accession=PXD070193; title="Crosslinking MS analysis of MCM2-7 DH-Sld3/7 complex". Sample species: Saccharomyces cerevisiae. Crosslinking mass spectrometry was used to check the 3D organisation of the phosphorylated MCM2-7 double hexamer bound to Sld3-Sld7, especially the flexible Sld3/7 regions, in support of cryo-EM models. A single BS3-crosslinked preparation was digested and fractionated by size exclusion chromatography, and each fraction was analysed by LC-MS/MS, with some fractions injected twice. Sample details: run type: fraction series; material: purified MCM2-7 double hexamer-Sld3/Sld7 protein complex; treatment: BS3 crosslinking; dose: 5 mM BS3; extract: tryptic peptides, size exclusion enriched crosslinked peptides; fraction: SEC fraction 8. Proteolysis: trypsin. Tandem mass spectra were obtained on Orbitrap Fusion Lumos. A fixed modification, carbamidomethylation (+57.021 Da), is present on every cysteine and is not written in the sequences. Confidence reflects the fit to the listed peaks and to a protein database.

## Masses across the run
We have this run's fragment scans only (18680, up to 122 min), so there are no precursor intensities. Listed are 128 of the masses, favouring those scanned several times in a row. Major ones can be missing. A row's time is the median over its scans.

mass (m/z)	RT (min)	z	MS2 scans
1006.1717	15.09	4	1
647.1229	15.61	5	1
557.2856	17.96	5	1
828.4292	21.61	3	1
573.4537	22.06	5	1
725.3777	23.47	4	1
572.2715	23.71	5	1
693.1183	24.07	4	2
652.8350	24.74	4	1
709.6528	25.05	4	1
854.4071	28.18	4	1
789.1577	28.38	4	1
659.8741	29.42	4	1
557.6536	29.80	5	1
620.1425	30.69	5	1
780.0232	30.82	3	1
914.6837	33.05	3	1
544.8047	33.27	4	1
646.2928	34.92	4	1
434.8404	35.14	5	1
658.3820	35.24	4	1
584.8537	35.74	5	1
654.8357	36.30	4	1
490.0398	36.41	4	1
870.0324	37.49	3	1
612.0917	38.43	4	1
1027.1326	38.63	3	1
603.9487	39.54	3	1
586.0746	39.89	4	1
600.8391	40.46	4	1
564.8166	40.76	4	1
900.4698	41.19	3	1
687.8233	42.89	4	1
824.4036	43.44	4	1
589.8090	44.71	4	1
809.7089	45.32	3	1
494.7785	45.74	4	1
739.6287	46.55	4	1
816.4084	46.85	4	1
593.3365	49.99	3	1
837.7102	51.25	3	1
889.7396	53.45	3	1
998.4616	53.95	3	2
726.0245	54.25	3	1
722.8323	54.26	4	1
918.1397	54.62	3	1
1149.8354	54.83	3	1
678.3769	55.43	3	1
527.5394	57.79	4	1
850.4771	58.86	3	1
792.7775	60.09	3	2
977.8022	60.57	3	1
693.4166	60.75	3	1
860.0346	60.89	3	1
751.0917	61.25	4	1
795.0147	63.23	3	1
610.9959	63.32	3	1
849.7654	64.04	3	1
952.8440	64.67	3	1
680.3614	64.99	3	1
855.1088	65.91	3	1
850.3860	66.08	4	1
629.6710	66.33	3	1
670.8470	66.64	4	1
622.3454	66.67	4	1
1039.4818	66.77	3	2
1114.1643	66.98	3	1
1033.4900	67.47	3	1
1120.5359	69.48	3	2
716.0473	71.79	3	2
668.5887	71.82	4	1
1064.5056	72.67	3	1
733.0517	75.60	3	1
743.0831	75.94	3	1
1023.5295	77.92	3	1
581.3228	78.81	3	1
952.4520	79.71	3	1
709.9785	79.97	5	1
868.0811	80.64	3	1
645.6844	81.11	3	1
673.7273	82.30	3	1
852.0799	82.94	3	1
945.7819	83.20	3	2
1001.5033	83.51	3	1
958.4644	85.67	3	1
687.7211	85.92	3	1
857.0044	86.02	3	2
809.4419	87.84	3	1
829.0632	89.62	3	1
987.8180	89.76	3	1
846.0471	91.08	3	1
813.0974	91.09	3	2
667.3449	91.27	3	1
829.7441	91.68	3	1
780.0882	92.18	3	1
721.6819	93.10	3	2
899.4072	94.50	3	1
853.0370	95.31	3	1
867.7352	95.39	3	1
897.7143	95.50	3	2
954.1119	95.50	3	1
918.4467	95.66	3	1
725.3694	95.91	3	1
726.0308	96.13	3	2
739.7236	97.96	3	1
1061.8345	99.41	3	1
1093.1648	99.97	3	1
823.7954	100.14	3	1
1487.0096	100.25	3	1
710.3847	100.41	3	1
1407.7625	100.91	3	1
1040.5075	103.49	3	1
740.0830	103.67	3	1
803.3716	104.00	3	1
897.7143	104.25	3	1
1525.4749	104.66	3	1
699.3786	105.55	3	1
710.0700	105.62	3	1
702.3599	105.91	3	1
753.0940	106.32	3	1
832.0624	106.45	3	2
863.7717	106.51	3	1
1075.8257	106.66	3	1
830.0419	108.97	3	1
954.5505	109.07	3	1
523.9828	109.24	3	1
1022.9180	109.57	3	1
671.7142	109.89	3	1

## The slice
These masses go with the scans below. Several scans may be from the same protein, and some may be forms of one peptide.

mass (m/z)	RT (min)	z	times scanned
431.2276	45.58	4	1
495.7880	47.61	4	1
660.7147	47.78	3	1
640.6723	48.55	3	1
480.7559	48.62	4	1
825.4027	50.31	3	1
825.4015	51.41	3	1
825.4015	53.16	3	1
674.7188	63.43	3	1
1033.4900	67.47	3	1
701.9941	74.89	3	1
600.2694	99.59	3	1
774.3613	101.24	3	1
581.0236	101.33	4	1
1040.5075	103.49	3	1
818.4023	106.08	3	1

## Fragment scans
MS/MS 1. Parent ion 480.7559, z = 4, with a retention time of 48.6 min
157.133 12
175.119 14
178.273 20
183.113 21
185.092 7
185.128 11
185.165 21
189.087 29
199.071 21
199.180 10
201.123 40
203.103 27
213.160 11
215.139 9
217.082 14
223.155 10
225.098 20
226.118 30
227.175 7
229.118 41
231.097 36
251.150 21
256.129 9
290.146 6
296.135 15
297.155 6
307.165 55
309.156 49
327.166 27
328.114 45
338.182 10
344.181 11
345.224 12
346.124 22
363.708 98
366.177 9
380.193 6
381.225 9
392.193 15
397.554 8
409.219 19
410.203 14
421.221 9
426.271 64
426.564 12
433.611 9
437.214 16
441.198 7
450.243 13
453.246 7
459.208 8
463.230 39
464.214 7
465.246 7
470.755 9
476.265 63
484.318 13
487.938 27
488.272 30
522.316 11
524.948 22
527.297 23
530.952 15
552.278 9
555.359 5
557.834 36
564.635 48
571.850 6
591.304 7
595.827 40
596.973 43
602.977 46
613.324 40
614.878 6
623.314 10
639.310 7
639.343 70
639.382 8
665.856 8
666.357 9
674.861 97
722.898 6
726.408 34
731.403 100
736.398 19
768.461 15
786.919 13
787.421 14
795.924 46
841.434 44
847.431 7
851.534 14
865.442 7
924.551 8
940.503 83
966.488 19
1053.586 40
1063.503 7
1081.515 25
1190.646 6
Peak identities: 175.119 = y1 +R | 345.224 = y2 +K(+42.01) | 476.265 = y3 +M | 613.324 = y4 +H | 307.165 = y4(2+) | 726.408 = y5 +L | 363.708 = y5(2+) | 841.434 = y6 +D | 421.221 = y6(2+) | 940.503 = y7 +V | 470.755 = y7(2+) | 1053.586 = y8 +I | 527.297 = y8(2+) | 1190.646 = y9 +H | 595.827 = y9(2+) | 397.554 = y9(3+) | 639.343 = y10(2+) +S | 426.564 = y10(3+) | 674.861 = y11(2+) +A | 450.243 = y11(3+) | 731.403 = y12(2+) +L | 487.938 = y12(3+) | 795.924 = y13(2+) +E | 530.952 = y13(3+) | 564.635 = y14(3+) +T | 602.977 = y15(3+) +D | 229.118 = b2 +ID | 459.208 = b4 +TE | 665.856 = y11-H2O(2+) | 786.919 = y13-H2O(2+) | 441.198 = b4-H2O | 201.123 = a2 | 157.133 = internal LA-CO | 185.128 = internal LA | 185.165 = internal IV-CO | 189.087 = internal DT-CO | 199.071 = internal DT-H2O | 203.103 = internal TE-CO | 213.160 = internal IV | 217.082 = internal DT | 223.155 = internal HI-CO | 225.098 = internal SH | 231.097 = internal TE | 251.150 = internal HI | 296.135 = internal ASH | 328.114 = internal DTE-H2O | 338.182 = internal SHI | 344.181 = internal TEL | 346.124 = internal DTE | 366.177 = internal DLH | 409.219 = internal LASH | 465.246 = internal HIVD | 488.272 = y12(3+) iso1 | 666.357 = y11-H2O(2+) iso1 | 787.421 = y13-H2O(2+) iso1
Peptide call: IDTELASHIVDLHMK(+42.01)R - 90%

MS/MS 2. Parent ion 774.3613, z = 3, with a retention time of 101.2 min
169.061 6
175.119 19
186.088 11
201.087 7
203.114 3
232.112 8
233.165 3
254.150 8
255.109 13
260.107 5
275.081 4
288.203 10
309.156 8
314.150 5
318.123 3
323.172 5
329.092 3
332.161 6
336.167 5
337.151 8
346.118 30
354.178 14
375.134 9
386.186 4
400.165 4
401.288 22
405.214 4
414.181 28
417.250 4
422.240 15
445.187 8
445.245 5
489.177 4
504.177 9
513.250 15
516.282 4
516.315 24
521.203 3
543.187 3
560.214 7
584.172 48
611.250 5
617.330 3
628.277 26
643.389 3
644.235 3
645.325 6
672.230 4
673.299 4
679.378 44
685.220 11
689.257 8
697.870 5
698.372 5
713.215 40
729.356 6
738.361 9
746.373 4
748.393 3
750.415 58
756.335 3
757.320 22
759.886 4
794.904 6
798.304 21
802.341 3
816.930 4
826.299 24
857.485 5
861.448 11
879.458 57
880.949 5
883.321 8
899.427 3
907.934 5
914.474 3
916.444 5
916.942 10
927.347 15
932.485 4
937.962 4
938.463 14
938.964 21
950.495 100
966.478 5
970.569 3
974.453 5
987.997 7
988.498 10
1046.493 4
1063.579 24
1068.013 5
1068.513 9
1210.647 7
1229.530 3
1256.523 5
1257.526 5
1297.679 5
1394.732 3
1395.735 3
Peak identities: 175.119 = y1 +R | 288.203 = y2 +L | 401.288 = y3 +L | 516.315 = y4 +D | 679.378 = y5 +Y | 750.415 = y6 +A | 879.458 = y7 +E | 950.495 = y8 +A | 1063.579 = y9 +I | 1210.647 = y10 +F | 1297.679 = y11 +S | 1394.732 = y12 +P | 697.870 = y12(2+) | 748.393 = y13(2+) +T | 186.088 = b2 +AN | 346.118 = b3 +C | 445.187 = b4 +V | 584.172 = b5 +D(+23.96) | 713.215 = b6 +E | 826.299 = b7 +I | 927.347 = b8 +T | 861.448 = y7-H2O | 932.485 = y8-H2O | 169.061 = b2-NH3 | 329.092 = b3-NH3 | 318.123 = a3 | 685.220 = a6 | 798.304 = a7 | 201.087 = internal AE | 232.112 = internal CV-CO | 260.107 = internal CV | 275.081 = internal NC | 314.150 = internal PSF-H2O | 332.161 = internal PSF | 445.245 = internal PSFI | 516.282 = internal PSFIA | 645.325 = internal PSFIAE | 698.372 = y12(2+) iso1 | 1395.735 = y12 iso1
Peptide call: ANCVDEITPSFIAEAYDLLR and an aluminium ion in place of three protons (+23.958 Da), position not fixed by the fragments - 90%

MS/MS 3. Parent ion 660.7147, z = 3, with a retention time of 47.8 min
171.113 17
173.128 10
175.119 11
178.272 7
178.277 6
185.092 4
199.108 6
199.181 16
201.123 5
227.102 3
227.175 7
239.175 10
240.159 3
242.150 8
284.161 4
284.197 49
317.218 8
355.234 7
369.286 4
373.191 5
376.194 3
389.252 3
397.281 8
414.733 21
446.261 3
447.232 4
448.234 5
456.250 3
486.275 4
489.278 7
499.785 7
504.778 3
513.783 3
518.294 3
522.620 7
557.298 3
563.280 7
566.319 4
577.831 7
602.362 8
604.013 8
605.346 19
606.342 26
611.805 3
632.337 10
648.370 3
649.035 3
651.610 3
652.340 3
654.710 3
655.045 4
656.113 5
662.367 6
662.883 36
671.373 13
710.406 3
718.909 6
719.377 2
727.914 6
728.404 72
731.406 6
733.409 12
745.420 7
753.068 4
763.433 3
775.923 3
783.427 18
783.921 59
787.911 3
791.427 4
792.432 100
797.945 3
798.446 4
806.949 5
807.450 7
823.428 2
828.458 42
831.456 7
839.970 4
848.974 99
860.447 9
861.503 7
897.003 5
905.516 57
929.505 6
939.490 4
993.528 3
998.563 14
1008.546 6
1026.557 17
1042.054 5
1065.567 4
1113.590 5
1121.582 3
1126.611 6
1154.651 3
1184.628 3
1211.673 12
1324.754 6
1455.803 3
Peak identities: 317.218 = y3 +GIK | 446.261 = y4 +E | 733.409 = y7 +STV | 861.503 = y8 +K | 998.563 = y9 +H | 499.785 = y9(2+) | 1154.651 = y11 +GV | 577.831 = y11(2+) | 1211.673 = y12 +G | 606.342 = y12(2+) | 1324.754 = y13 +L | 662.883 = y13(2+) | 1455.803 = y14 +M | 728.404 = y14(2+) | 792.432 = y15(2+) +Q | 848.974 = y16(2+) +L | 566.319 = y16(3+) | 905.516 = y17(2+) +L | 604.013 = y17(3+) | 171.113 = b2 +GI | 284.197 = b3 +L | 397.281 = b4 +L | 783.427 = y15-H2O(2+) | 783.921 = y15-NH3(2+) | 839.970 = y16-H2O(2+) | 897.003 = y17-NH3(2+) | 369.286 = a4 | 654.710 = prec-H2O(3+) | 655.045 = prec-NH3(3+) | 173.128 = internal TV-CO | 199.181 = internal IL-CO | 201.123 = internal TV | 227.175 = internal IL | 242.150 = internal LQ | 355.234 = internal LLQ | 373.191 = internal LQM | 486.275 = internal LLQM
Peptide call: GILLQMLGGVHKSTVEGIK - 99%

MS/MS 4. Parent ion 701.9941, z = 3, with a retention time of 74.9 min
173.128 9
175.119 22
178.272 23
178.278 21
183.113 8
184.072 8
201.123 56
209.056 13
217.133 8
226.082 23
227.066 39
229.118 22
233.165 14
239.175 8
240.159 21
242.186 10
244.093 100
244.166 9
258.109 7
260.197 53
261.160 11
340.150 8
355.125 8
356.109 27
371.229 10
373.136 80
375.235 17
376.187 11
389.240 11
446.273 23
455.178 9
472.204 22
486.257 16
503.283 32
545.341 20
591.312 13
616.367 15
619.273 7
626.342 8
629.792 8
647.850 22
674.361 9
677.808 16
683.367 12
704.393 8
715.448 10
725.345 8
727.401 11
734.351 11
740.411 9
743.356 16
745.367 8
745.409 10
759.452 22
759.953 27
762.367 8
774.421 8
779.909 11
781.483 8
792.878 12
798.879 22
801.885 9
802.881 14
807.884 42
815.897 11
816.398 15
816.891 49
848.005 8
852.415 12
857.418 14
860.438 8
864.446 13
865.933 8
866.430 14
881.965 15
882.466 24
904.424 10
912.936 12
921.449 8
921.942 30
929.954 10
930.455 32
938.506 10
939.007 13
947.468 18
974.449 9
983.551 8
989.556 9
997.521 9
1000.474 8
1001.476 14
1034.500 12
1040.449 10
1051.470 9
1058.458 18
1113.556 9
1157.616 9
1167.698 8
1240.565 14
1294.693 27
Peak identities: none
Peptide call: no peptide assigned

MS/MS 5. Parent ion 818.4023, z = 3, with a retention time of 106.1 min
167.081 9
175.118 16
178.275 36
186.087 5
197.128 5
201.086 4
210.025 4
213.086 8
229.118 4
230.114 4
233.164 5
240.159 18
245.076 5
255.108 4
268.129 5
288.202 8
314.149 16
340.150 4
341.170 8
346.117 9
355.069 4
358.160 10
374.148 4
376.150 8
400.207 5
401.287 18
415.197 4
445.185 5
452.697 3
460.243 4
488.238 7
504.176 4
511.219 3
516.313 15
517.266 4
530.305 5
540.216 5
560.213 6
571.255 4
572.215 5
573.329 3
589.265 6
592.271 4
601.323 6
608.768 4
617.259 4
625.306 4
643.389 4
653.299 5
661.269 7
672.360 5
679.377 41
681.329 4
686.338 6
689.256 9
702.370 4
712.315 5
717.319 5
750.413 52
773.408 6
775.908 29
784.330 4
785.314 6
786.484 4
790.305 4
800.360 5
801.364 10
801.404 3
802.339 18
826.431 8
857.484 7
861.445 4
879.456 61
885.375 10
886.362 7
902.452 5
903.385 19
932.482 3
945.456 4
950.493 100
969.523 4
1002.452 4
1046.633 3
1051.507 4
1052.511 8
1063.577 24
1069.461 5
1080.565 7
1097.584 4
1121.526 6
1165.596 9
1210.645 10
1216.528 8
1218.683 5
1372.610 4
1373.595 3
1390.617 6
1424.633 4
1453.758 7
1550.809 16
Compared with scan 2, the neutral mass is about 132.12 Da heavier. Shared peaks include scan 2's y3, y4, y5, y6, y7, y8, y9 and y10.
Peak identities: 175.118 = y1 +R | 288.202 = y2 +L | 401.287 = y3 +L | 516.313 = y4 +D | 679.377 = y5 +Y | 750.413 = y6 +A | 879.456 = y7 +E | 950.493 = y8 +A | 1063.577 = y9 +I | 1210.645 = y10 +F | 861.445 = y7-H2O | 932.482 = y8-H2O | 340.150 = internal DEI-H2O | 346.117 = internal ANC | 358.160 = internal DEI | 374.148 = internal NCV | 445.185 = internal ANCV | 504.176 = internal CVDE
Peptide call: RANCVDEITPSFIAEAYDLLR - 90%

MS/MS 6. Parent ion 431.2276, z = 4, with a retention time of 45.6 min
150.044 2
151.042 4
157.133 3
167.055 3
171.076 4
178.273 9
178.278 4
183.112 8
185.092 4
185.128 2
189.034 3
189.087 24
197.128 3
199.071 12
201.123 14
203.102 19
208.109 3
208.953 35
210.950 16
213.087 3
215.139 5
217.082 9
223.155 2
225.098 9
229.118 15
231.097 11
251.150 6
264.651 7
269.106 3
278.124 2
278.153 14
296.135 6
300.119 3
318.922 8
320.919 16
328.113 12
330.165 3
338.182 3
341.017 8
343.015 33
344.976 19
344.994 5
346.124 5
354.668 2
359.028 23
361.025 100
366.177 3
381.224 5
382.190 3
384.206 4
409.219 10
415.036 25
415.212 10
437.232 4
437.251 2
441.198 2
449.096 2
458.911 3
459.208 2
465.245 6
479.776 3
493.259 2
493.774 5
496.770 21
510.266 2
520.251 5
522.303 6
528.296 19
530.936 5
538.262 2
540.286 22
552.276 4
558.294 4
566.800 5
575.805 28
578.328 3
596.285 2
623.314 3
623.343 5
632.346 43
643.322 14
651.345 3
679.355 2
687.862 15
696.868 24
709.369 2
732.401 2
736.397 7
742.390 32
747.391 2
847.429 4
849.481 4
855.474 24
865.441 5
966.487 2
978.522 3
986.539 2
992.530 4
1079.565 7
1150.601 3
Against scan 1, the neutral mass is about 198.11 Da lighter. Recurring here: that scan's b2 and b4. Moved by the same mass, divided by the ion's charge: that scan's y3 to 278.153 (y2 here), y4 to 415.212 (y3 here), y4(2+) to 208.109 (y3(2+) here), y5 to 528.296 (y4 here), y5(2+) to 264.651 (y4(2+) here).
Peak identities: 278.153 = y2 +MK | 415.212 = y3 +H | 208.109 = y3(2+) | 528.296 = y4 +L | 264.651 = y4(2+) | 742.390 = y6 +VD | 855.474 = y7 +I | 992.530 = y8 +H | 496.770 = y8(2+) | 1150.601 = y10 +AS | 575.805 = y10(2+) | 384.206 = y10(3+) | 632.346 = y11(2+) +L | 696.868 = y12(2+) +E | 747.391 = y13(2+) +T | 229.118 = b2 +ID | 330.165 = b3 +T | 459.208 = b4 +E | 643.322 = b6 +LA | 1079.565 = b10 | 540.286 = b10(2+) | 566.800 = y10-H2O(2+) | 623.343 = y11-H2O(2+) | 687.862 = y12-H2O(2+) | 441.198 = b4-H2O | 201.123 = a2 | 278.124 = internal ASH-H2O | 296.135 = internal ASH | 328.113 = internal DTE-H2O | 338.182 = internal SHI | 346.124 = internal DTE | 366.177 = internal DLH | 382.190 = internal LHM | 409.219 = internal LASH | 437.251 = internal SHIV | 465.245 = internal HIVD
Peptide call: IDTELASHIVDLHMK - 99%

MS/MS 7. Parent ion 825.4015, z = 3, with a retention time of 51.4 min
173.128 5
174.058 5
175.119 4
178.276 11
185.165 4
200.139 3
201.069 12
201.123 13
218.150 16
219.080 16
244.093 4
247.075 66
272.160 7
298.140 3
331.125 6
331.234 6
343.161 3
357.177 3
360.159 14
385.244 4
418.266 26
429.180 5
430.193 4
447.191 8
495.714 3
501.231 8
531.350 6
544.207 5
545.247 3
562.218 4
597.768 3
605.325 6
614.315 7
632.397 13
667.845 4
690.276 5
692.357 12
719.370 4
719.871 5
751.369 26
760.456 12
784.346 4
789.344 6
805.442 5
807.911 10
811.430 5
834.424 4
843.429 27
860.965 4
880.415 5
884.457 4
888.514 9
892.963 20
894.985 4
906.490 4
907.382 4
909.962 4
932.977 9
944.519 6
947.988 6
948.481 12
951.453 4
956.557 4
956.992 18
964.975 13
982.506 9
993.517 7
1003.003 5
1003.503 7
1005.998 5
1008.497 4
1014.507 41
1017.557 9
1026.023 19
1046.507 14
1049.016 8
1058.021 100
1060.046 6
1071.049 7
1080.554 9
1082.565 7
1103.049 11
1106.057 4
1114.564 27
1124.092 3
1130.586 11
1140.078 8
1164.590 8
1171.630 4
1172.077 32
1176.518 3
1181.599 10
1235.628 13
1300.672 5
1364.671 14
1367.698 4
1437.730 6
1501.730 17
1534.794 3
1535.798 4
Peak identities: 218.150 = y2 +AK | 331.234 = y3 +I | 418.266 = y4 +S | 531.350 = y5 +I | 632.397 = y6 +T | 760.456 = y7 +Q | 888.514 = y8 +Q | 1017.557 = y9 +E | 1164.590 = y10 +M(+15.99) | 1235.628 = y11 +A | 1364.671 = y12 +E | 1501.730 = y13 +H | 751.369 = y13(2+) | 807.911 = y14(2+) +I | 843.429 = y15(2+) +A | 892.963 = y16(2+) +V | 956.992 = y17(2+) +Q | 1014.507 = y18(2+) +D | 1058.021 = y19(2+) +S | 1114.564 = y20(2+) +I | 1172.077 = y21(2+) +D | 247.075 = b2 +MD | 360.159 = b3 +I | 447.191 = b4 +S | 562.218 = b5 +D | 690.276 = b6 +Q | 789.344 = b7 +V | 200.139 = y2-H2O | 201.123 = y2-NH3 | 1171.630 = y11-CH4SO | 1300.672 = y12-CH4SO | 1437.730 = y13-CH4SO | 719.370 = y13-CH4SO(2+) | 811.430 = y15-CH4SO(2+) | 834.424 = y15-H2O(2+) | 860.965 = y16-CH4SO(2+) | 884.457 = y16-NH3(2+) | 947.988 = y17-H2O(2+) | 948.481 = y17-NH3(2+) | 982.506 = y18-CH4SO(2+) | 1005.998 = y18-NH3(2+) | 1026.023 = y19-CH4SO(2+) | 1049.016 = y19-H2O(2+) | 1082.565 = y20-CH4SO(2+) | 1106.057 = y20-NH3(2+) | 1140.078 = y21-CH4SO(2+) | 429.180 = b4-H2O | 544.207 = b5-H2O | 219.080 = a2 | 244.093 = internal DQ | 272.160 = internal SIA | 331.125 = internal SDQ | 343.161 = internal DQV | 385.244 = internal ISIA | 430.193 = internal SDQV | 719.871 = y13-CH4SO(2+) iso1
Peptide call: MDISDQVAIHEAM(+15.99)EQQTISIAK - 99%

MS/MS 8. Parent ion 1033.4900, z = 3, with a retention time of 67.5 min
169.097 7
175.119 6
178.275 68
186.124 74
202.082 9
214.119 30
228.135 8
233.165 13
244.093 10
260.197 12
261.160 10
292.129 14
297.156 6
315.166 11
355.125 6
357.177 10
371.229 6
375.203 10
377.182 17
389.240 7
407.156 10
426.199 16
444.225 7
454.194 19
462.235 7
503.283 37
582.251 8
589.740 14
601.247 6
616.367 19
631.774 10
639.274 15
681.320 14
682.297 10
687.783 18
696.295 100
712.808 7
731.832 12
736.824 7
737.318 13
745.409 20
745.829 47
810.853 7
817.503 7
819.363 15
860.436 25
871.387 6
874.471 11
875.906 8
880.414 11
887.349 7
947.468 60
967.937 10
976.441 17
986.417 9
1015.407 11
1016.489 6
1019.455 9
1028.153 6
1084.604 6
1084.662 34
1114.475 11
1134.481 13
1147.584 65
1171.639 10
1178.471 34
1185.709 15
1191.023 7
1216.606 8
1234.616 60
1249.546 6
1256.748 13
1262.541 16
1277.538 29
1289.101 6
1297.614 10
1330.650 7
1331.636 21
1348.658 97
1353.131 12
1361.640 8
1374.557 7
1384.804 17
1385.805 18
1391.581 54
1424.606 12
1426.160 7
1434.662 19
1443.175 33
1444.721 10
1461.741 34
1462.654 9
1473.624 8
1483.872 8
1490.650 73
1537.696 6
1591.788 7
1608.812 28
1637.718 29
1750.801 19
Peak identities: 260.197 = y2 +LK | 389.240 = y3 +E | 503.283 = y4 +N | 616.367 = y5 +I | 745.409 = y6 +E | 860.436 = y7 +D | 947.468 = y8 +S | 1147.584 = y10 +LS | 1234.616 = y11 +S | 1348.658 = y12 +N | 1461.741 = y13 +L | 1608.812 = y14 +F | 1297.614 = y22(2+) | 1361.640 = y23(2+) +Q | 1443.175 = y24(2+) +Y | 214.119 = b2 +NV | 377.182 = b3 +Y | 1019.455 = b8 | 1134.481 = b9 +D | 1262.541 = b10 +Q | 631.774 = b10(2+) | 1391.581 = b11 +E | 696.295 = b11(2+) | 1490.650 = b12 +V | 745.829 = b12(2+) | 1637.718 = b13 +F | 819.363 = b13(2+) | 1750.801 = b14 +L | 875.906 = b14(2+) | 976.441 = b16(2+) +NS | 371.229 = y3-H2O | 1016.489 = y9-H2O | 1216.606 = y11-H2O | 1330.650 = y12-H2O | 1331.636 = y12-NH3 | 1444.721 = y13-NH3 | 1591.788 = y14-NH3 | 1289.101 = y22-NH3(2+) | 1353.131 = y23-NH3(2+) | 1434.662 = y24-NH3(2+) | 1374.557 = b11-NH3 | 687.783 = b11-NH3(2+) | 1473.624 = b12-NH3 | 736.824 = b12-H2O(2+) | 737.318 = b12-NH3(2+) | 810.853 = b13-NH3(2+) | 967.937 = b16-NH3(2+) | 186.124 = a2 | 1462.654 = a12 | 202.082 = internal NS | 228.135 = internal LN | 233.165 = internal FL-CO | 244.093 = internal QD | 261.160 = internal FL | 292.129 = internal YQ | 297.156 = internal LNS-H2O | 315.166 = internal LNS | 357.177 = internal QEV | 375.203 = internal FLN | 407.156 = internal YQD | 462.235 = internal FLNS
Peptide call: NVYQDNERDQEVFLNSLSSDEINELK - 99%

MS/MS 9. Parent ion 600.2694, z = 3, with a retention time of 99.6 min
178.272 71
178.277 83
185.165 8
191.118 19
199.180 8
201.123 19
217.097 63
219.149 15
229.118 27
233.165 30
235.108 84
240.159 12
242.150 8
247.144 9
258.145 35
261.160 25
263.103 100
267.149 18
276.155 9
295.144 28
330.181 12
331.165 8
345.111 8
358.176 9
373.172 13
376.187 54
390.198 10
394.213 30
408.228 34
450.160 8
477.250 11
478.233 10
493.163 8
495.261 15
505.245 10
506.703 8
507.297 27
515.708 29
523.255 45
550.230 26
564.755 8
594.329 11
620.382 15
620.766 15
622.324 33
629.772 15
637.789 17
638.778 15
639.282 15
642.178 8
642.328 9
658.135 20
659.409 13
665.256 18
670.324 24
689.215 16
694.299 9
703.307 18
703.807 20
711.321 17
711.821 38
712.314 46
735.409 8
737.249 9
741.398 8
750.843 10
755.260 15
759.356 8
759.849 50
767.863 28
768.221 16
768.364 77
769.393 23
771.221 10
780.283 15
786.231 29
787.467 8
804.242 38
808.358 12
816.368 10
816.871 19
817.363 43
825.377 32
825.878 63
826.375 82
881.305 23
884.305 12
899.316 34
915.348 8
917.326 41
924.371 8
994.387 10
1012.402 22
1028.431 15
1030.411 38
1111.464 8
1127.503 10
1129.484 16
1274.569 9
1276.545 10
Peak identities: 276.155 = y2 +EK | 390.198 = y3 +N | 550.230 = y4 +C | 689.215 = y5 +D(+23.96) | 345.111 = y5(2+) | 804.242 = y6 +D | 917.326 = y7 +L | 1030.411 = y8 +I | 515.708 = y8(2+) | 1129.484 = y9 +V | 1276.545 = y10 +F | 638.778 = y10(2+) | 712.314 = y11(2+) +F | 826.375 = y13(2+) +DL | 263.103 = b2 +FD | 376.187 = b3 +L | 523.255 = b4 +F | 670.324 = b5 +F | 769.393 = b6 +V | 258.145 = y2-H2O | 373.172 = y3-NH3 | 786.231 = y6-H2O | 899.316 = y7-H2O | 450.160 = y7-H2O(2+) | 1012.402 = y8-H2O | 506.703 = y8-H2O(2+) | 1111.464 = y9-H2O | 629.772 = y10-H2O(2+) | 703.307 = y11-H2O(2+) | 759.849 = y12-H2O(2+) | 817.363 = y13-H2O(2+) | 358.176 = b3-H2O | 505.245 = b4-H2O | 235.108 = a2 | 495.261 = a4 | 642.328 = a5 | 741.398 = a6 | 201.123 = internal DL-CO | 219.149 = internal FV-CO | 229.118 = internal DL | 233.165 = internal LF-CO | 247.144 = internal FV | 261.160 = internal LF | 267.149 = internal FF-CO | 295.144 = internal FF | 394.213 = internal FFV | 408.228 = internal LFF | 507.297 = internal LFFV | 639.282 = y10(2+) iso1 | 703.807 = y11-H2O(2+) iso1
Peptide call: FDLFFVILDDCNEK and an aluminium ion in place of three protons (+23.958 Da), position not fixed by the fragments - 90%

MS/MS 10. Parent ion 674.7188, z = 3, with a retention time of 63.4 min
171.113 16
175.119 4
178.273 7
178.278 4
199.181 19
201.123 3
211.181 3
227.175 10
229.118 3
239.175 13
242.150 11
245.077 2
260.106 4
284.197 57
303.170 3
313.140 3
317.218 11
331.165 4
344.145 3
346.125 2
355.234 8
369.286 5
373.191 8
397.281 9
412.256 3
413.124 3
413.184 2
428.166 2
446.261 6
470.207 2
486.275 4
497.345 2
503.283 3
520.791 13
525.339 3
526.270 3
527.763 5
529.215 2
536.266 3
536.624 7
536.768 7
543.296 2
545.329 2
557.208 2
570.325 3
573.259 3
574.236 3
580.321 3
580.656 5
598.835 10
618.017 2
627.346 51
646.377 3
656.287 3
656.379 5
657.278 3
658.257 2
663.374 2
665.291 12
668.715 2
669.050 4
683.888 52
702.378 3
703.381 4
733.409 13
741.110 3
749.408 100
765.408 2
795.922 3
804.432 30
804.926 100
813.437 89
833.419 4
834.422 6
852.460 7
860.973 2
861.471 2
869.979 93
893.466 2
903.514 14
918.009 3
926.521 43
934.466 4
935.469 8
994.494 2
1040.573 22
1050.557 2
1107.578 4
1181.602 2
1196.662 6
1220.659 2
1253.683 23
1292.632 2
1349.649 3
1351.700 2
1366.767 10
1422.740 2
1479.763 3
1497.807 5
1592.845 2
Compared with scan 3, the neutral mass is about 42.01 Da heavier. Recurring here: that scan's b2, b3, b4, y3, y4 and y7. Shifted by that mass, divided by the ion's charge: scan 3's y8 to 903.514, y9 to 1040.573, y9(2+) to 520.791, y11 to 1196.662, y11(2+) to 598.835.
Peak identities: 317.218 = y3 +GIK | 446.261 = y4 +E | 545.329 = y5 +V | 646.377 = y6 +T | 733.409 = y7 +S | 903.514 = y8 +K(+42.01) | 1040.573 = y9 +H | 520.791 = y9(2+) | 570.325 = y10(2+) +V | 1196.662 = y11 +G | 598.835 = y11(2+) | 1253.683 = y12 +G | 627.346 = y12(2+) | 1366.767 = y13 +L | 683.888 = y13(2+) | 1497.807 = y14 +M | 749.408 = y14(2+) | 813.437 = y15(2+) +Q | 869.979 = y16(2+) +L | 580.321 = y16(3+) | 926.521 = y17(2+) +L | 618.017 = y17(3+) | 171.113 = b2 +GI | 284.197 = b3 +L | 397.281 = b4 +L | 525.339 = b5 +Q | 656.379 = b6 +M | 804.432 = y15-H2O(2+) | 804.926 = y15-NH3(2+) | 860.973 = y16-H2O(2+) | 861.471 = y16-NH3(2+) | 918.009 = y17-NH3(2+) | 369.286 = a4 | 497.345 = a5 | 668.715 = prec-H2O(3+) | 199.181 = internal IL-CO | 201.123 = internal TV | 227.175 = internal IL | 229.118 = internal VE | 242.150 = internal LQ | 260.106 = internal QM | 355.234 = internal LLQ | 373.191 = internal LQM | 486.275 = internal LLQM | 580.656 = y16(3+) iso1 | 669.050 = prec-H2O(3+) iso1
Peptide call: GILLQMLGGVHK(+42.01)STVEGIK - 90%

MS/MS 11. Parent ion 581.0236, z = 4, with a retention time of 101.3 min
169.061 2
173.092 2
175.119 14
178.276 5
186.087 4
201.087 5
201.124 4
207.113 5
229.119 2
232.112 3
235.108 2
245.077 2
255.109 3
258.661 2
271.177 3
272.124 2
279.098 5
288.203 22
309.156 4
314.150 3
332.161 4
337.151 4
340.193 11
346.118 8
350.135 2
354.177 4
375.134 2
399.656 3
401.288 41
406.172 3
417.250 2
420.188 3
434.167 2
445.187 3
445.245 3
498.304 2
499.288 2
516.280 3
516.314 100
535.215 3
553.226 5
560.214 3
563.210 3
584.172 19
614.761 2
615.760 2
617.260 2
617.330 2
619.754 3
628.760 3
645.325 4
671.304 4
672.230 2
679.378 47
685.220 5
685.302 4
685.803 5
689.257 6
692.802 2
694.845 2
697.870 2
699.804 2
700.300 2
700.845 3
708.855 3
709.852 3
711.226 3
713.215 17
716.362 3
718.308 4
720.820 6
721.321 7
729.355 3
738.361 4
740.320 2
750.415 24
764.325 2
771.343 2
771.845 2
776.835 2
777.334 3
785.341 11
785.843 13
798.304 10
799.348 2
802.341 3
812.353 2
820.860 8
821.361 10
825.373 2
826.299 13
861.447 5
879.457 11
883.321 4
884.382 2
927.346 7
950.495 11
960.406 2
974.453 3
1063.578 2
Same neutral mass as scan 2, at another charge and at about the same time. Recurring here: scan 2's y3, y4, y5, y6, y7, y8, y9 and y12(2+).
Peak identities: 175.119 = y1 +R | 288.203 = y2 +L | 401.288 = y3 +L | 516.314 = y4 +D | 258.661 = y4(2+) | 679.378 = y5 +Y | 340.193 = y5(2+) | 750.415 = y6 +A | 879.457 = y7 +E | 950.495 = y8 +A | 1063.578 = y9 +I | 697.870 = y12(2+) +PSF | 186.087 = b2 +AN | 346.118 = b3 +C | 445.187 = b4 +V | 584.172 = b5 +D(+23.96) | 713.215 = b6 +E | 826.299 = b7 +I | 927.346 = b8 +T | 271.177 = y2-NH3 | 498.304 = y4-H2O | 499.288 = y4-NH3 | 861.447 = y7-H2O | 169.061 = b2-NH3 | 685.220 = a6 | 798.304 = a7 | 173.092 = internal AE-CO | 201.087 = internal AE | 201.124 = internal DL-CO | 207.113 = internal SF-CO | 229.119 = internal DL | 235.108 = internal SF | 272.124 = internal AEA | 279.098 = internal YD | 314.150 = internal PSF-H2O | 332.161 = internal PSF | 350.135 = internal AYD | 445.245 = internal PSFI | 516.280 = internal PSFIA | 645.325 = internal PSFIAE
Peptide call: ANCVDEITPSFIAEAYDLLR + an aluminium ion in place of three protons (+23.958 Da) (site open) - 90%

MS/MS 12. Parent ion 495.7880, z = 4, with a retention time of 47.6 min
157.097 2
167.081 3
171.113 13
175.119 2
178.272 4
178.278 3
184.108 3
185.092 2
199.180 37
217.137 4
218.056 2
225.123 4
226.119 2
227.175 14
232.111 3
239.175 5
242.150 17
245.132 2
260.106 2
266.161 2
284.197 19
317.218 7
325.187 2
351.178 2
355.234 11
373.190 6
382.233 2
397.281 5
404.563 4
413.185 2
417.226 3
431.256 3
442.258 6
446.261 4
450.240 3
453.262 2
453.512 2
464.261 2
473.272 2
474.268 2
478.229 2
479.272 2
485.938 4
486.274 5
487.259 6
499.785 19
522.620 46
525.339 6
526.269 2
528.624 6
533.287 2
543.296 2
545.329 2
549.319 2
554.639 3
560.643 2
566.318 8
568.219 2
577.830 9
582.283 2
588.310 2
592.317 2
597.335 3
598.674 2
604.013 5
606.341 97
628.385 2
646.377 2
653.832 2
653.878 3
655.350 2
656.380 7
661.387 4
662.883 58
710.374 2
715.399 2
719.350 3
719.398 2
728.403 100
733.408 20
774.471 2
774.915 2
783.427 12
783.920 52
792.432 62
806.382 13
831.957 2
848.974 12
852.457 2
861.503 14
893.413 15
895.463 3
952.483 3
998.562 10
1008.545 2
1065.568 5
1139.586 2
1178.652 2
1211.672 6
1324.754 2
The same neutral mass as scan 3, at another charge and at about the same time. Shared peaks include scan 3's y12(2+), y13, y13(2+), y14(2+), y15(2+), y16(2+), y16(3+) and y17(3+).
Peak identities: 317.218 = y3 +GIK | 446.261 = y4 +E | 545.329 = y5 +V | 646.377 = y6 +T | 733.408 = y7 +S | 861.503 = y8 +K | 431.256 = y8(2+) | 998.562 = y9 +H | 499.785 = y9(2+) | 549.319 = y10(2+) +V | 577.830 = y11(2+) +G | 1211.672 = y12 +G | 606.341 = y12(2+) | 404.563 = y12(3+) | 1324.754 = y13 +L | 662.883 = y13(2+) | 442.258 = y13(3+) | 728.403 = y14(2+) +M | 485.938 = y14(3+) | 792.432 = y15(2+) +Q | 528.624 = y15(3+) | 848.974 = y16(2+) +L | 566.318 = y16(3+) | 604.013 = y17(3+) +L | 453.262 = y17(4+) | 171.113 = b2 +GI | 284.197 = b3 +L | 397.281 = b4 +L | 525.339 = b5 +Q | 656.380 = b6 +M | 479.272 = b14(3+) | 715.399 = y7-H2O | 597.335 = y12-H2O(2+) | 653.878 = y13-H2O(2+) | 719.398 = y14-H2O(2+) | 783.427 = y15-H2O(2+) | 783.920 = y15-NH3(2+) | 852.457 = b17-NH3(2+) | 628.385 = a6 | 157.097 = internal GV | 199.180 = internal IL-CO | 217.137 = internal ML-CO | 227.175 = internal IL | 232.111 = internal QM-CO | 242.150 = internal LQ | 245.132 = internal ML | 260.106 = internal QM | 266.161 = internal HK | 351.178 = internal GGVH | 355.234 = internal LLQ | 373.190 = internal LQM | 486.274 = internal LLQM | 453.512 = y17(4+) iso1
Peptide call: GILLQMLGGVHKSTVEGIK - 99%

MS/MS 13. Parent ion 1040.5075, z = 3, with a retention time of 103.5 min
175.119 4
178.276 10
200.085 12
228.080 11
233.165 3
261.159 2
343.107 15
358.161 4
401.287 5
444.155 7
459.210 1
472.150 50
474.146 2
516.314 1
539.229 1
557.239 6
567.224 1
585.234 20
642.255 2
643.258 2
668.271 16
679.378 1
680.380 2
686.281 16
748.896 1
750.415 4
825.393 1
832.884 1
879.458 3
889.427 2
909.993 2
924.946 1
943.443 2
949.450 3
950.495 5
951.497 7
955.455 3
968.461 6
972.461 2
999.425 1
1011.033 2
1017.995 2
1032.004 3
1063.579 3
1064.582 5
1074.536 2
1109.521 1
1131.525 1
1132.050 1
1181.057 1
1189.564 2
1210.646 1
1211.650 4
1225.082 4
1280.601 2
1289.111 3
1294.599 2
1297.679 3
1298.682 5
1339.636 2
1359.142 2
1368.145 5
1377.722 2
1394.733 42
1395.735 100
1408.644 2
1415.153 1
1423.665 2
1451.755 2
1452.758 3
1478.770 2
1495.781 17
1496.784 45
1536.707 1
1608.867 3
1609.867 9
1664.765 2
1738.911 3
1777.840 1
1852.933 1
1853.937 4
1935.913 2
Peak identities: 175.119 = y1 +R | 401.287 = y3 +LL | 516.314 = y4 +D | 679.378 = y5 +Y | 750.415 = y6 +A | 879.458 = y7 +E | 950.495 = y8 +A | 1063.579 = y9 +I | 1210.646 = y10 +F | 1297.679 = y11 +S | 1394.733 = y12 +P | 1495.781 = y13 +T | 1608.867 = y14 +I | 1852.933 = y16 +DE | 680.380 = y5 iso1 | 951.497 = y8 iso1 | 1064.582 = y9 iso1 | 1211.650 = y10 iso1 | 1298.682 = y11 iso1 | 1395.735 = y12 iso1 | 1496.784 = y13 iso1 | 1609.867 = y14 iso1 | 1853.937 = y16 iso1
Peptide call: LS(+79.97)EAIARANCVDEITPSFIAEAYDLLR picked at isotope +2 - 98%

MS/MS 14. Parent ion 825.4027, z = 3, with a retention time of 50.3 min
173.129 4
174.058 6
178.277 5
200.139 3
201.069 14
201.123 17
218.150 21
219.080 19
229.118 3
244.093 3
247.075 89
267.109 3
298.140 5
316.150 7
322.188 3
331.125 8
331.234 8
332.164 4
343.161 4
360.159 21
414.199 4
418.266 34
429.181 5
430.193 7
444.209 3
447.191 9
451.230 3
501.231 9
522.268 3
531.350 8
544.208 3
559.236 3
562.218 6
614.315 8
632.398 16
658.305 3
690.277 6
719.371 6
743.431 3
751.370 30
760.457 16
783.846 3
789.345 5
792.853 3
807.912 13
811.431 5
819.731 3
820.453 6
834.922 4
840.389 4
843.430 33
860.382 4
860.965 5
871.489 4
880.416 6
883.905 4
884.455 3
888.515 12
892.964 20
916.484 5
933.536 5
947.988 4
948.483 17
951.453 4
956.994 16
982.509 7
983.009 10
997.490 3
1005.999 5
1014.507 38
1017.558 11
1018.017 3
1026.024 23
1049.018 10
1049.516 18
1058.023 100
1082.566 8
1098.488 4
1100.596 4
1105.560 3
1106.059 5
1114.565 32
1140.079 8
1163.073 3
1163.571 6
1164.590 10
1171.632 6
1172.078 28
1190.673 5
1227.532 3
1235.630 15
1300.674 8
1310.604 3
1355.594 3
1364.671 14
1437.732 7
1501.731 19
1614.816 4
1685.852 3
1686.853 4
Same precursor as scan 7. Shared peaks include that scan's y14(2+), y15(2+), y16(2+), y17(2+), y18(2+), y19(2+), y20(2+) and y21(2+).
Peak identities: 218.150 = y2 +AK | 331.234 = y3 +I | 418.266 = y4 +S | 531.350 = y5 +I | 632.398 = y6 +T | 760.457 = y7 +Q | 888.515 = y8 +Q | 1017.558 = y9 +E | 1164.590 = y10 +M(+15.99) | 1235.630 = y11 +A | 1364.671 = y12 +E | 1501.731 = y13 +H | 751.370 = y13(2+) | 1614.816 = y14 +I | 807.912 = y14(2+) | 1685.852 = y15 +A | 843.430 = y15(2+) | 892.964 = y16(2+) +V | 956.994 = y17(2+) +Q | 1014.507 = y18(2+) +D | 1058.023 = y19(2+) +S | 1114.565 = y20(2+) +I | 1172.078 = y21(2+) +D | 247.075 = b2 +MD | 360.159 = b3 +I | 447.191 = b4 +S | 562.218 = b5 +D | 690.277 = b6 +Q | 789.345 = b7 +V | 860.382 = b8 +A | 1310.604 = b12 | 200.139 = y2-H2O | 201.123 = y2-NH3 | 743.431 = y7-NH3 | 871.489 = y8-NH3 | 1100.596 = y10-CH4SO | 1171.632 = y11-CH4SO | 1300.674 = y12-CH4SO | 1437.732 = y13-CH4SO | 719.371 = y13-CH4SO(2+) | 811.431 = y15-CH4SO(2+) | 834.922 = y15-NH3(2+) | 860.965 = y16-CH4SO(2+) | 884.455 = y16-NH3(2+) | 947.988 = y17-H2O(2+) | 948.483 = y17-NH3(2+) | 982.509 = y18-CH4SO(2+) | 1005.999 = y18-NH3(2+) | 1026.024 = y19-CH4SO(2+) | 1049.018 = y19-H2O(2+) | 1049.516 = y19-NH3(2+) | 1082.566 = y20-CH4SO(2+) | 1105.560 = y20-H2O(2+) | 1106.059 = y20-NH3(2+) | 1140.079 = y21-CH4SO(2+) | 1163.073 = y21-H2O(2+) | 1163.571 = y21-NH3(2+) | 429.181 = b4-H2O | 544.208 = b5-H2O | 219.080 = a2 | 332.164 = a3 | 819.731 = prec-NH3(3+) | 229.118 = internal DI | 244.093 = internal DQ | 267.109 = internal HE | 298.140 = internal DIS-H2O | 316.150 = internal DIS | 322.188 = internal AIH | 331.125 = internal SDQ | 343.161 = internal DQV | 414.199 = internal DQVA | 430.193 = internal SDQV | 444.209 = internal ISDQ | 451.230 = internal AIHE | 983.009 = y18-CH4SO(2+) iso1 | 1686.853 = y15 iso1
Peptide call: MDISDQVAIHEAM(+15.99)EQQTISIAK - 99%

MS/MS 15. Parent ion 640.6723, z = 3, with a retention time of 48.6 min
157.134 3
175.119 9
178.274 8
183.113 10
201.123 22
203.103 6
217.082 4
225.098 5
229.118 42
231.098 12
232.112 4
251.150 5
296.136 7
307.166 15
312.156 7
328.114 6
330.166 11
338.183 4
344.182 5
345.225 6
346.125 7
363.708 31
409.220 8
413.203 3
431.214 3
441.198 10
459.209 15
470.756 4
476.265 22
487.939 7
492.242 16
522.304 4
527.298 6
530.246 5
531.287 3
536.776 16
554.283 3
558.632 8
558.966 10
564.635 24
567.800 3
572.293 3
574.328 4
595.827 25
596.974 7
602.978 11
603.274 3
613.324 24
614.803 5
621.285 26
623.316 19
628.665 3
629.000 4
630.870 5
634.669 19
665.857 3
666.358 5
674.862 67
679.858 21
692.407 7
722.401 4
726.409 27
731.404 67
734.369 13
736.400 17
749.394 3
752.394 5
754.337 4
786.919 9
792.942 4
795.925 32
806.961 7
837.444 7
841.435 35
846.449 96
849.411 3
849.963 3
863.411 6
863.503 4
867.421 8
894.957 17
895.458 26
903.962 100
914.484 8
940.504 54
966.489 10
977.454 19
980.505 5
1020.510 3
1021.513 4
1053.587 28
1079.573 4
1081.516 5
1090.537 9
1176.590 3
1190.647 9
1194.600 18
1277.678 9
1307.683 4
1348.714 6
Same neutral mass as scan 1, in a different charge state and at about the same time. Shared peaks include scan 1's y8(2+), y9, y9(2+), y11(2+), y12(2+), y13(2+), y14(3+) and y15(3+).
Peak identities: 175.119 = y1 +R | 345.225 = y2 +K(+42.01) | 476.265 = y3 +M | 613.324 = y4 +H | 307.166 = y4(2+) | 726.409 = y5 +L | 363.708 = y5(2+) | 841.435 = y6 +D | 940.504 = y7 +V | 470.756 = y7(2+) | 1053.587 = y8 +I | 527.298 = y8(2+) | 1190.647 = y9 +H | 595.827 = y9(2+) | 1277.678 = y10 +S | 1348.714 = y11 +A | 674.862 = y11(2+) | 731.404 = y12(2+) +L | 795.925 = y13(2+) +E | 846.449 = y14(2+) +T | 564.635 = y14(3+) | 903.962 = y15(2+) +D | 602.978 = y15(3+) | 229.118 = b2 +ID | 330.166 = b3 +T | 459.209 = b4 +E | 572.293 = b5 +L | 867.421 = b8 +ASH | 980.505 = b9 +I | 1079.573 = b10 +V | 1194.600 = b11 +D | 1307.683 = b12 +L | 665.857 = y11-H2O(2+) | 722.401 = y12-H2O(2+) | 786.919 = y13-H2O(2+) | 837.444 = y14-H2O(2+) | 894.957 = y15-H2O(2+) | 895.458 = y15-NH3(2+) | 312.156 = b3-H2O | 441.198 = b4-H2O | 554.283 = b5-H2O | 849.411 = b8-H2O | 531.287 = b10-H2O(2+) | 1176.590 = b11-H2O | 201.123 = a2 | 431.214 = a4 | 634.669 = prec-H2O(3+) | 203.103 = internal TE-CO | 217.082 = internal DT | 225.098 = internal SH | 231.098 = internal TE | 251.150 = internal HI | 296.136 = internal ASH | 328.114 = internal DTE-H2O | 338.183 = internal SHI | 344.182 = internal TEL | 346.125 = internal DTE | 409.220 = internal LASH | 666.358 = y11-H2O(2+) iso1
Peptide call: IDTELASHIVDLHMK(+42.01)R - 90%

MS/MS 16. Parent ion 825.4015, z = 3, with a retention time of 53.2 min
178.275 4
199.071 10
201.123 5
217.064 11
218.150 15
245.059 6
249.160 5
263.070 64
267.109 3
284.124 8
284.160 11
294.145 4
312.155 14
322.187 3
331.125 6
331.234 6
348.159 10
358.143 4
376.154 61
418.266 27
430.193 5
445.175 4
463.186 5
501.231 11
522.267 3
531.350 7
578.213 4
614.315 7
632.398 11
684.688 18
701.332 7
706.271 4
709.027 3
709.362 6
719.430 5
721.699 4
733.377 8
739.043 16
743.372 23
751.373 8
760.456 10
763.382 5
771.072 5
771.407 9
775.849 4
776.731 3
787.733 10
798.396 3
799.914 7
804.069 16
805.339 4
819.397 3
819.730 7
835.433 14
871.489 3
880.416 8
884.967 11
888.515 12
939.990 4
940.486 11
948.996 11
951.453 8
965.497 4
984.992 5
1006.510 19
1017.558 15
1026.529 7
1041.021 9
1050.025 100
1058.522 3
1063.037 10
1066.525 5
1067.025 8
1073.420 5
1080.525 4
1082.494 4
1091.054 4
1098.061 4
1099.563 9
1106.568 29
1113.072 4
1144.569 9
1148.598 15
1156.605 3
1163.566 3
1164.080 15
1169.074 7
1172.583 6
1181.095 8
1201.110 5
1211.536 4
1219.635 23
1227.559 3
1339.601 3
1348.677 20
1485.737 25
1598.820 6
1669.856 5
Same precursor as scan 7, but 2 min later. A modification may sit on another residue here, which would move the fragments between the two sites. Shared peaks include that scan's y2, y3, y4, y5, y6, y7, y8 and y9.
Peak identities: 218.150 = y2 +AK | 331.234 = y3 +I | 418.266 = y4 +S | 531.350 = y5 +I | 632.398 = y6 +T | 760.456 = y7 +Q | 888.515 = y8 +Q | 1017.558 = y9 +E | 1148.598 = y10 +M | 1219.635 = y11 +A | 1348.677 = y12 +E | 1485.737 = y13 +H | 743.372 = y13(2+) | 1598.820 = y14 +I | 799.914 = y14(2+) | 1669.856 = y15 +A | 835.433 = y15(2+) | 884.967 = y16(2+) +V | 948.996 = y17(2+) +Q | 1006.510 = y18(2+) +D | 1050.025 = y19(2+) +S | 1106.568 = y20(2+) +I | 1164.080 = y21(2+) +D | 263.070 = b2 +M(+15.99)D | 376.154 = b3 +I | 463.186 = b4 +S | 578.213 = b5 +D | 706.271 = b6 +Q | 805.339 = b7 +V | 201.123 = y2-NH3 | 871.489 = y8-NH3 | 939.990 = y17-H2O(2+) | 940.486 = y17-NH3(2+) | 1041.021 = y19-H2O(2+) | 1098.061 = y20-NH3(2+) | 199.071 = b2-CH4SO | 245.059 = b2-H2O | 312.155 = b3-CH4SO | 358.143 = b3-H2O | 445.175 = b4-H2O | 348.159 = a3 | 804.069 = prec-CH4SO(3+) | 819.397 = prec-H2O(3+) | 819.730 = prec-NH3(3+) | 267.109 = internal HE | 322.187 = internal AIH | 331.125 = internal SDQ | 430.193 = internal SDQV
Peptide call: M(+15.99)DISDQVAIHEAMEQQTISIAK - 99%

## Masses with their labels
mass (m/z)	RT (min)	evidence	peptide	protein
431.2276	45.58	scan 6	IDTELASHIVDLHMK	MCM6
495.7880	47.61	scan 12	GILLQMLGGVHKSTVEGIK	MCM6
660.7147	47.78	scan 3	GILLQMLGGVHKSTVEGIK	MCM6
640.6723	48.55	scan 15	IDTELASHIVDLHMK(+42.01)R	MCM6
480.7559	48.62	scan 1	IDTELASHIVDLHMK(+42.01)R	MCM6
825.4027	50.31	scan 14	MDISDQVAIHEAM(+15.99)EQQTISIAK	MCM6
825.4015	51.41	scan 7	MDISDQVAIHEAM(+15.99)EQQTISIAK	MCM6
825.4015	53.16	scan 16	M(+15.99)DISDQVAIHEAMEQQTISIAK	MCM6
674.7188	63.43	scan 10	GILLQMLGGVHK(+42.01)STVEGIK	MCM6
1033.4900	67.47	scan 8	NVYQDNERDQEVFLNSLSSDEINELK	MCM6
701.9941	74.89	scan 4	not assigned	-
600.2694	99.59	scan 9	FDLFFVILDDCNEK plus an aluminium ion in place of three protons (+23.958 Da), site not determined	MCM6
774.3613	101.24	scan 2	ANCVDEITPSFIAEAYDLLR and an aluminium ion in place of three protons (+23.958 Da), position not fixed by the fragments	MCM6
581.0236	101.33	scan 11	ANCVDEITPSFIAEAYDLLR and an aluminium ion in place of three protons (+23.958 Da), position not fixed by the fragments	MCM6
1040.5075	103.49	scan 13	LS(+79.97)EAIARANCVDEITPSFIAEAYDLLR picked at isotope +2	MCM6
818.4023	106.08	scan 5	RANCVDEITPSFIAEAYDLLR	MCM6

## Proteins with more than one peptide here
- Scans 1, 2, 3, 5, 6, 7, 8, 9, 10, 11, 12, 13, 14, 15 and 16: 9 peptides of DNA replication licensing factor MCM6 (MCM6, P53091). These scans cover residues 492-517, 546-564, 644-665, 709-738 and 806-832 of its 1017 residues.